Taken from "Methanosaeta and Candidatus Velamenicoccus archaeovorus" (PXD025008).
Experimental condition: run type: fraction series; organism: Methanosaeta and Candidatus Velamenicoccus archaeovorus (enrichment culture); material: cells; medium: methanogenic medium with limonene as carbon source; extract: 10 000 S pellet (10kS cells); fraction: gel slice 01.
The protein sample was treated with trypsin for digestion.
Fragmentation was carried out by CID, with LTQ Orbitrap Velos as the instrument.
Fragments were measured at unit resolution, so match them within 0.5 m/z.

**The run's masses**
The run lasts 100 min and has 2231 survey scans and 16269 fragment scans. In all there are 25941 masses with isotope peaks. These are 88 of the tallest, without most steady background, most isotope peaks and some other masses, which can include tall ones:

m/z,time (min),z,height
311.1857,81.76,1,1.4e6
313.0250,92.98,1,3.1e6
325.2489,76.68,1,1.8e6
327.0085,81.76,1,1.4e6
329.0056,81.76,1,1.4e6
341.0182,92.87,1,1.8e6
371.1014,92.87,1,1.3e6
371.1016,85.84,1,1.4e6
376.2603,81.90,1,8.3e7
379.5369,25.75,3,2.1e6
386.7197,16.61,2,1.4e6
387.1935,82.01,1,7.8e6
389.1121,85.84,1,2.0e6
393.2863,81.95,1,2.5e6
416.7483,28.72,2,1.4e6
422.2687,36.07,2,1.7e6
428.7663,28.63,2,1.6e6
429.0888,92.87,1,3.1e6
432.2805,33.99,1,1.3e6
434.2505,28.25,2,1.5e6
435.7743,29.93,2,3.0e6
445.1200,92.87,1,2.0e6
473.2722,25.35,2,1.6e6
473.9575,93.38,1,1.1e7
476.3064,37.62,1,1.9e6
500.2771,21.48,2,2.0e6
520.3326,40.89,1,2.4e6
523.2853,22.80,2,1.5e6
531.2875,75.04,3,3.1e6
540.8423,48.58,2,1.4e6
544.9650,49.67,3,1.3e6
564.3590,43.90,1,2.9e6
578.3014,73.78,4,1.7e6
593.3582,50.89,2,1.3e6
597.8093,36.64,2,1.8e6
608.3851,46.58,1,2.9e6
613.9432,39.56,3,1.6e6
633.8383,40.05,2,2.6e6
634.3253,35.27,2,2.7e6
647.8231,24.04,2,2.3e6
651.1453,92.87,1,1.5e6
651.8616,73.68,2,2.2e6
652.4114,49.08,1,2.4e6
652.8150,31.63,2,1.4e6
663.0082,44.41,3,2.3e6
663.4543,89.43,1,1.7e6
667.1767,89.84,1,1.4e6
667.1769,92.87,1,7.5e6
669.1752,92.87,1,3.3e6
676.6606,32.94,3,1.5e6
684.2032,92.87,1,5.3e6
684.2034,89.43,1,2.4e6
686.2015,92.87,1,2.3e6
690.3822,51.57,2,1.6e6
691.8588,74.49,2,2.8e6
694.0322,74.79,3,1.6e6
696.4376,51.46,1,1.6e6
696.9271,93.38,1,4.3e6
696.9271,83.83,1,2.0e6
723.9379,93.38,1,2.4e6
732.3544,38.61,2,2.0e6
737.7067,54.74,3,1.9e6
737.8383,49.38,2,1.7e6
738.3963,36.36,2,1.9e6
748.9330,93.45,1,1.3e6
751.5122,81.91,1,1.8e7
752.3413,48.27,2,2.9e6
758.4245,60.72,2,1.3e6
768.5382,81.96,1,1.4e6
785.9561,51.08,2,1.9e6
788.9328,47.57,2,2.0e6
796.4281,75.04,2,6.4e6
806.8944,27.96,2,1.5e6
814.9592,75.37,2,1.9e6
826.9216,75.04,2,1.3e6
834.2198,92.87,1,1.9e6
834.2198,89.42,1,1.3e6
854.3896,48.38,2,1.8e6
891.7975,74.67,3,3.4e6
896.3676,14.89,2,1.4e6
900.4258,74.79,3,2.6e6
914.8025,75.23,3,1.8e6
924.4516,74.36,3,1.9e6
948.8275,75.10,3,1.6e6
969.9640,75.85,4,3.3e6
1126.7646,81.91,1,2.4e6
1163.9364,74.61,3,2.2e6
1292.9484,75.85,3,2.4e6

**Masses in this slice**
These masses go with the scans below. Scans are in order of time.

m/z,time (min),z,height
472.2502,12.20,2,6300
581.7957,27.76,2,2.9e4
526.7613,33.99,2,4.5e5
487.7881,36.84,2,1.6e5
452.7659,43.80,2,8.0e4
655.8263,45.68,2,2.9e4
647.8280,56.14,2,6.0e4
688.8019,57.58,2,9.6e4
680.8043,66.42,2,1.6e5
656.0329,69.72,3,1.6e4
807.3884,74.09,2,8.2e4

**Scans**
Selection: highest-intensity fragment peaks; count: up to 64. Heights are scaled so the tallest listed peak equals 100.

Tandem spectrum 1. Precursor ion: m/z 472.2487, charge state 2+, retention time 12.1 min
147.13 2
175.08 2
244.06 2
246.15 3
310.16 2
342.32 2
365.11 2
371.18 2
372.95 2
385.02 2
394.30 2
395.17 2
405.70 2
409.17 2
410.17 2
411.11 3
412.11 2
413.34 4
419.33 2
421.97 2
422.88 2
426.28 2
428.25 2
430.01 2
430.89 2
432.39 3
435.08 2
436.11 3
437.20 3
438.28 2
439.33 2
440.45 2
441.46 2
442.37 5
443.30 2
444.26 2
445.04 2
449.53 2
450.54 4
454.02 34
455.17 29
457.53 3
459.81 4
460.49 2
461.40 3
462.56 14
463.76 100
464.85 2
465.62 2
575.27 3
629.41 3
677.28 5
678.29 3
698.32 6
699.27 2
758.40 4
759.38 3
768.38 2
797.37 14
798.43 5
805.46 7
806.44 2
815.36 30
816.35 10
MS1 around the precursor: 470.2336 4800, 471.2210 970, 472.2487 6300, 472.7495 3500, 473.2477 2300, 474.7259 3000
Candidate peptides: {"KGEGYYVK": "80%"}
Ion assignments: 147.13: y1, 246.15: y2, 409.17: y3, 629.41: y5, 758.40: y6, 815.36: y7, 698.32: b6, 797.37: b7, 699.27: b6 isotope, 816.35: y7 isotope

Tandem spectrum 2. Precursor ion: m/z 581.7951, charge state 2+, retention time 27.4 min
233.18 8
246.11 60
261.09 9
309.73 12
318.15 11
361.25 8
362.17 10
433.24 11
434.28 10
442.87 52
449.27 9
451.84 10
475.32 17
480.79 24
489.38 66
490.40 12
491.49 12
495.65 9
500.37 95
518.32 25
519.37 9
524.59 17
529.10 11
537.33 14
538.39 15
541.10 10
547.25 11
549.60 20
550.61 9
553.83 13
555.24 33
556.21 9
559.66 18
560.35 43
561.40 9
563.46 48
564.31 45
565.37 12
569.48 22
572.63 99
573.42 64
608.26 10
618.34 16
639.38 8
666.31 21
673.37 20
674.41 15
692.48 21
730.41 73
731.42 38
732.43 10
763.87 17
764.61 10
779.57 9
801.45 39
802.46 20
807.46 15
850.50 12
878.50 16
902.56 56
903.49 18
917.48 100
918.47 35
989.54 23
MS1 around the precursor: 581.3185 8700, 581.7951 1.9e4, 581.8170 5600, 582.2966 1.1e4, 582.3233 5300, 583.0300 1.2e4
Candidate peptides: {"YPTAGLAQDAR": "99%"}
Ion assignments: 246.11: y2, 361.25: y3, 489.38: y4, 560.35: y5, 673.37: y6, 730.41: y7, 801.45: y8, 902.56: y9, 451.84: y9^2+, 500.37: y10^2+, 261.09: b2, 362.17: b3, 433.24: b4, 917.48: b9, 233.18: a2, 572.63: parent-H2O^2+, 490.40: y4 isotope, 561.40: y5 isotope, 731.42: y7 isotope, 903.49: y9 isotope, 918.47: b9 isotope

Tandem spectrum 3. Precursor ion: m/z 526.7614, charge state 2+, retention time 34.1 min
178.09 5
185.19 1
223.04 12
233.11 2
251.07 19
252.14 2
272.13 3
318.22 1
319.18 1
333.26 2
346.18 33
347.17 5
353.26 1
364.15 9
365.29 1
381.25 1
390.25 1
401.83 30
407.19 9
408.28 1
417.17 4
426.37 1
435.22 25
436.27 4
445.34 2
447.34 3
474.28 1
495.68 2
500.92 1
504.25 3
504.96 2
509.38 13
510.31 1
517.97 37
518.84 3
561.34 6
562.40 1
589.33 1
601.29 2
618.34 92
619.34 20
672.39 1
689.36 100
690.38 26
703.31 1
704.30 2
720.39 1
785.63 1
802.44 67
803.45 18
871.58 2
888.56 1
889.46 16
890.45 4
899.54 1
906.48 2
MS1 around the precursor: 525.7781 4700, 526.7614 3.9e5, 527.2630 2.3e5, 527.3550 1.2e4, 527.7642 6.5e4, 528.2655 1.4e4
Candidate peptides: {"YSIAGNNWK": "99%"}
Ion assignments: 333.26: y2, 447.34: y3, 561.34: y4, 618.34: y5, 689.36: y6, 802.44: y7, 401.83: y7^2+, 889.46: y8, 251.07: b2, 364.15: b3, 435.22: b4, 233.11: b2-H2O, 346.18: b3-H2O, 417.17: b4-H2O, 223.04: a2, 407.19: a4, 517.97: parent-H2O^2+, 365.29: b3 isotope, 562.40: y4 isotope, 619.34: y5 isotope, 690.38: y6 isotope, 803.45: y7 isotope, 890.45: y8 isotope

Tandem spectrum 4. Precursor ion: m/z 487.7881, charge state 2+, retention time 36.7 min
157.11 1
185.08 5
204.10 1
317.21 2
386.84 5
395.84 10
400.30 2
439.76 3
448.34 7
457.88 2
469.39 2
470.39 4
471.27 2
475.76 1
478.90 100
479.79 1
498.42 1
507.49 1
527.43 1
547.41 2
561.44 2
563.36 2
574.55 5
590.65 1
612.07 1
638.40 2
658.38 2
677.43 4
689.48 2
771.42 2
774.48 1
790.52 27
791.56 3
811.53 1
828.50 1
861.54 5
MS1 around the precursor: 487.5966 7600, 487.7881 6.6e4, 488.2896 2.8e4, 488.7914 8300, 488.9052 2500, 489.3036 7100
Candidate peptides: {"IATQLMLGK": "99%"}
Ion assignments: 317.21: y3, 448.34: y4, 561.44: y5, 689.48: y6, 790.52: y7, 395.84: y7^2+, 861.54: y8, 185.08: b2, 658.38: b6, 828.50: b8, 478.90: parent-H2O^2+, 791.56: y7 isotope

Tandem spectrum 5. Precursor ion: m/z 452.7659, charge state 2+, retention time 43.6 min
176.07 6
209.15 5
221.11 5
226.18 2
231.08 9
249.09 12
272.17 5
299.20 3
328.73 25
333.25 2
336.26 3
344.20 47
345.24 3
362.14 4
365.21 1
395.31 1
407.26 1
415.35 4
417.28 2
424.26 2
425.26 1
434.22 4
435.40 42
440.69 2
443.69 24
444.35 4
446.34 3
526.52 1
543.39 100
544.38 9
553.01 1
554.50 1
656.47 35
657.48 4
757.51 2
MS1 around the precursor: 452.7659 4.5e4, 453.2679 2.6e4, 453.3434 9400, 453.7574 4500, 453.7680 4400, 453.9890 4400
Candidate peptides: {"FTLPITRG": "99%"}
Ion assignments: 333.25: y3, 446.34: y4, 543.39: y5, 272.17: y5^2+, 656.47: y6, 328.73: y6^2+, 757.51: y7, 249.09: b2, 362.14: b3, 415.35: b7^2+, 231.08: b2-H2O, 344.20: b3-H2O, 221.11: a2, 443.69: parent-H2O^2+, 544.38: y5 isotope, 657.48: y6 isotope

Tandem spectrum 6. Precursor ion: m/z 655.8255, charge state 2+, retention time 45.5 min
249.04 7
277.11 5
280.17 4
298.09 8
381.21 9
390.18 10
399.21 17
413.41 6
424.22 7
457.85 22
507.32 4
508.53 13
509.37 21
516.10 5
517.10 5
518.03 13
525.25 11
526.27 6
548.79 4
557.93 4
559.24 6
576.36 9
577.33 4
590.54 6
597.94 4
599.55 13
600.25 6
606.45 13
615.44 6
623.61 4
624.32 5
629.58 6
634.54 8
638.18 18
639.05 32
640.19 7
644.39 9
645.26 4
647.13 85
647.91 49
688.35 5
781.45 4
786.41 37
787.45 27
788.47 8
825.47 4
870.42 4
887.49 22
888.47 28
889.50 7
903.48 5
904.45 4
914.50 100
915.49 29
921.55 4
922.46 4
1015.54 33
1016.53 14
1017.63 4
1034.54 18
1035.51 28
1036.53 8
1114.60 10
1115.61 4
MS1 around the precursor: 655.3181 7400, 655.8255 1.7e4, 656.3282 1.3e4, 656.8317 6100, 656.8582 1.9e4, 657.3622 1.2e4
Candidate peptides: {"LYM[Oxidation]TPLWNEK": "99%"}
Ion assignments: 390.18: y3, 576.36: y4, 786.41: y6, 887.49: y7, 1034.54: y8, 518.03: y8^2+, 599.55: y9^2+, 277.11: b2, 424.22: b3, 525.25: b4, 921.55: b7, 1035.51: b8, 559.24: y4-NH3, 870.42: y7-NH3, 507.32: b4-H2O, 903.48: b7-H2O, 647.13: parent-H2O^2+, 577.33: y4 isotope, 1036.53: b8 isotope

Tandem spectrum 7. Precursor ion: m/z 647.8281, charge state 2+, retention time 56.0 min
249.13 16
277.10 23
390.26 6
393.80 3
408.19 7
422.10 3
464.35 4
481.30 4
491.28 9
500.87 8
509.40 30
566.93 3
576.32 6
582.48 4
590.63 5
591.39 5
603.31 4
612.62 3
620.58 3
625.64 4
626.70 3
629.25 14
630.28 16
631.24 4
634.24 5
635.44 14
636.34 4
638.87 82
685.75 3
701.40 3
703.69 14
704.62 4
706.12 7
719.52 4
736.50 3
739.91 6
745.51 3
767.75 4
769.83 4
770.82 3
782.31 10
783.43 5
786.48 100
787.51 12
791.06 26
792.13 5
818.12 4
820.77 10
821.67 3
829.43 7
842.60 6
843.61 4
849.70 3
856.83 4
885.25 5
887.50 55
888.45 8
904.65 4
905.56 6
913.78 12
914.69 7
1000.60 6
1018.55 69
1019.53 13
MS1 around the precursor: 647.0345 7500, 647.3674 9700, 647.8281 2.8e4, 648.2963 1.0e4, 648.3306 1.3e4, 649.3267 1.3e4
Relative to scan 6, this peptide measures about 15.99 Da lighter. The peaks in common include that scan's b2, y4, y6 and y7. Moved by the same mass: that scan's b3 to 408.19, b4 to 509.40, b7 to 905.56, y8 to 1018.55.
Candidate peptides: {"LYMTPLWNEK": "99%"}
Ion assignments: 576.32: y4, 786.48: y6, 887.50: y7, 1018.55: y8, 277.10: b2, 408.19: b3, 509.40: b4, 719.52: b6, 905.56: b7, 1000.60: y8-H2O, 500.87: y8-H2O^2+, 491.28: b4-H2O, 701.40: b6-H2O, 249.13: a2, 481.30: a4, 638.87: parent-H2O^2+, 787.51: y6 isotope, 888.45: y7 isotope

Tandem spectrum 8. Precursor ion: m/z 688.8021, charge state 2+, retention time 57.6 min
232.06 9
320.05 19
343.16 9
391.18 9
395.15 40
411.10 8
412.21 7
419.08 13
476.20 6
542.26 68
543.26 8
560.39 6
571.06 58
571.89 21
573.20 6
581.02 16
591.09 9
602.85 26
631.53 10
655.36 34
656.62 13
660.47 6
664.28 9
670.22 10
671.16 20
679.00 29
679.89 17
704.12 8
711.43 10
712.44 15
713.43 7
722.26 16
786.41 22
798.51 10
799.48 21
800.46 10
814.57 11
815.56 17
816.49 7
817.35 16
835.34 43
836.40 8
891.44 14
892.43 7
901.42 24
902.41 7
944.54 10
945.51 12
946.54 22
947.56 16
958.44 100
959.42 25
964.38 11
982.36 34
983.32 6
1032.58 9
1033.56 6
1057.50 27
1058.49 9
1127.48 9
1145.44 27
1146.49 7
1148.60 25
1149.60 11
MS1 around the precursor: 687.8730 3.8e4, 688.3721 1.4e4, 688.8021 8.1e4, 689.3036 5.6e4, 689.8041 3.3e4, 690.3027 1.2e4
Candidate peptides: {"GDM[Oxidation]VGDMLFYGR": "99%"}
Ion assignments: 232.06: y2, 395.15: y3, 542.26: y4, 655.36: y5, 786.41: y6, 901.42: y7, 958.44: y8, 1057.50: y9, 602.85: y10^2+, 660.47: y11^2+, 320.05: b3, 419.08: b4, 476.20: b5, 591.09: b6, 722.26: b7, 835.34: b8, 982.36: b9, 1145.44: b10, 573.20: b6-H2O, 704.12: b7-H2O, 817.35: b8-H2O, 964.38: b9-H2O, 1127.48: b10-H2O, 391.18: a4, 543.26: y4 isotope, 836.40: b8 isotope, 902.41: y7 isotope, 959.42: y8 isotope, 983.32: b9 isotope, 1058.49: y9 isotope, 1146.49: b10 isotope

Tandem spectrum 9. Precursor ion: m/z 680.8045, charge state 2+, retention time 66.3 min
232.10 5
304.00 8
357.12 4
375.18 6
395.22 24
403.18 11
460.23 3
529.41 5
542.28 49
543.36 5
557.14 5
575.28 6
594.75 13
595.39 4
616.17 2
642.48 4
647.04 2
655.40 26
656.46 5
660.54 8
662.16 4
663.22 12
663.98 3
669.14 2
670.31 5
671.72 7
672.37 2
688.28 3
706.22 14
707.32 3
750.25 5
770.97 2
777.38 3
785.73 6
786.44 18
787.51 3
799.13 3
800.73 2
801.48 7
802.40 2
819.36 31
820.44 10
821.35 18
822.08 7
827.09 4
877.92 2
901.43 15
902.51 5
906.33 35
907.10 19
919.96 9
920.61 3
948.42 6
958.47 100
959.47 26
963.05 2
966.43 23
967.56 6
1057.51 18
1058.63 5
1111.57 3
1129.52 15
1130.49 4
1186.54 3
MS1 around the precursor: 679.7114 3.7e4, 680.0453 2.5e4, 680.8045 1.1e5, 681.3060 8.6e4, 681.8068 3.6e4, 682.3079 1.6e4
Against scan 8, the neutral mass is about 16.00 Da lighter. The peaks in common include scan 8's y2, y3, y4, y5, y6, y7, y8 and y9. Moved by the same mass: that scan's b3 to 304.00, b4 to 403.18, b5 to 460.23, b6 to 575.28, b7 to 706.22.
Candidate peptides: {"GDMVGDMLFYGR": "99%"}
Ion assignments: 232.10: y2, 395.22: y3, 542.28: y4, 655.40: y5, 786.44: y6, 901.43: y7, 958.47: y8, 1057.51: y9, 529.41: y9^2+, 594.75: y10^2+, 304.00: b3, 403.18: b4, 460.23: b5, 575.28: b6, 706.22: b7, 819.36: b8, 966.43: b9, 1129.52: b10, 1186.54: b11, 557.14: b6-H2O, 688.28: b7-H2O, 801.48: b8-H2O, 948.42: b9-H2O, 1111.57: b10-H2O, 375.18: a4, 543.36: y4 isotope, 656.46: y5 isotope, 707.32: b7 isotope, 787.51: y6 isotope, 802.40: b8-H2O isotope, 820.44: b8 isotope, 902.51: y7 isotope, 959.47: y8 isotope, 967.56: b9 isotope, 1058.63: y9 isotope, 1130.49: b10 isotope

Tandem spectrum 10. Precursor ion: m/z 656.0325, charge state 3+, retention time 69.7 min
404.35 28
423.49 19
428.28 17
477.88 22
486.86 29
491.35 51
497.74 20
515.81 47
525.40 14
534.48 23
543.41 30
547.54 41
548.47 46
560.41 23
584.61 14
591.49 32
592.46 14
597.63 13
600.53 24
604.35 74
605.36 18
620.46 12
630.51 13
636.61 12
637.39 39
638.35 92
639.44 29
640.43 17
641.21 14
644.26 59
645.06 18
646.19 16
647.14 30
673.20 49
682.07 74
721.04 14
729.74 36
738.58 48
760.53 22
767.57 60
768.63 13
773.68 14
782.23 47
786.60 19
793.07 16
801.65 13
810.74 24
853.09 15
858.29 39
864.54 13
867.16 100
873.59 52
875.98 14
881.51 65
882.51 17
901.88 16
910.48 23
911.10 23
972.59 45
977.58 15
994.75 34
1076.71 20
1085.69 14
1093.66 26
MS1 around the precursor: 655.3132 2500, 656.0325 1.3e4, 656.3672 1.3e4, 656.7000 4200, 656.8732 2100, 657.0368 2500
Candidate peptides: {"SKLDTNTIVLNYLSGLSK": "99%"}
Ion assignments: 404.35: y4, 491.35: y5, 604.35: y6, 767.57: y7, 881.51: y8, 994.75: y9, 497.74: y9^2+, 1093.66: y10, 547.54: y10^2+, 875.98: y16^2+, 760.53: b7, 873.59: b8, 972.59: b9, 486.86: b9^2+, 1085.69: b10, 543.41: b10^2+, 600.53: b11^2+, 682.07: b12^2+, 738.58: b13^2+, 782.23: b14^2+, 867.16: b16^2+, 910.48: b17^2+, 864.54: y8-NH3, 534.48: b10-H2O^2+, 801.65: b15-H2O^2+, 810.74: b15^2+ or y15-H2O^2+, 605.36: y6 isotope, 768.63: y7 isotope, 882.51: y8 isotope

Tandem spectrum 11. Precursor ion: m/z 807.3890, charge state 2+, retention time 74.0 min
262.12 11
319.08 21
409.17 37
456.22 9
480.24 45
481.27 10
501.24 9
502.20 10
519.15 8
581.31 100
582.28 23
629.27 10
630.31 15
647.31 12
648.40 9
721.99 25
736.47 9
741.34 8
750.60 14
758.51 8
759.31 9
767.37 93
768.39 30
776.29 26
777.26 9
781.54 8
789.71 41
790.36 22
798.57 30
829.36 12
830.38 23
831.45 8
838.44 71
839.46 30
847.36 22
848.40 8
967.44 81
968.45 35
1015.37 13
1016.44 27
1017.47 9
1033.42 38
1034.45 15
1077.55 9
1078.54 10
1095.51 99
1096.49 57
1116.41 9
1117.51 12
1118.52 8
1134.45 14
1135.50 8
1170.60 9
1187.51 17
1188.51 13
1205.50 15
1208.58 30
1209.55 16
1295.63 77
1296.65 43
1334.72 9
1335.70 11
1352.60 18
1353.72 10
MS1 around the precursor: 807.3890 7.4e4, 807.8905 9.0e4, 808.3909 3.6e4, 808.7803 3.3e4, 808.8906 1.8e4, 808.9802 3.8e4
Candidate peptides: {"NGFSLQEAWTAFSR": "99%"}
Ion assignments: 262.12: y2, 409.17: y3, 480.24: y4, 581.31: y5, 767.37: y6, 838.44: y7, 967.44: y8, 1095.51: y9, 1208.58: y10, 1295.63: y11, 721.99: y12^2+, 750.60: y13^2+, 319.08: b3, 519.15: b5, 647.31: b6, 776.29: b7, 847.36: b8, 1033.42: b9, 1134.45: b10, 1205.50: b11, 1352.60: b12, 741.34: y13-H2O^2+, 501.24: b5-H2O, 502.20: b5-NH3, 629.27: b6-H2O, 630.31: b6-NH3, 758.51: b7-H2O, 759.31: b7-NH3, 829.36: b8-H2O, 830.38: b8-NH3, 1015.37: b9-H2O, 1016.44: b9-NH3, 1116.41: b10-H2O, 1117.51: b10-NH3, 1187.51: b11-H2O, 798.57: parent-H2O^2+, 481.27: y4 isotope, 582.28: y5 isotope, 768.39: y6 isotope, 777.26: b7 isotope, 831.45: b8-NH3 isotope, 839.46: y7 isotope, 848.40: b8 isotope, 968.45: y8 isotope, 1017.47: b9-NH3 isotope, 1034.45: b9 isotope, 1096.49: y9 isotope, 1118.52: b10-NH3 isotope, 1135.50: b10 isotope, 1209.55: y10 isotope, 1296.65: y11 isotope, 1353.72: b12 isotope

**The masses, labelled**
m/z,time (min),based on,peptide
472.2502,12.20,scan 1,KGEGYYVK (uncertain)
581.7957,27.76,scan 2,YPTAGLAQDAR
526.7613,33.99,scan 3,YSIAGNNWK
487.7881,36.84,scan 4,IATQLMLGK
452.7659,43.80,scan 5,FTLPITRG
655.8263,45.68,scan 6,LYM[Oxidation]TPLWNEK
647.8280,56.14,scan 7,LYMTPLWNEK
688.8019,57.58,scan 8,GDM[Oxidation]VGDMLFYGR
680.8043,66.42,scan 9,GDMVGDMLFYGR
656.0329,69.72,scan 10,SKLDTNTIVLNYLSGLSK
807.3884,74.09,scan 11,NGFSLQEAWTAFSR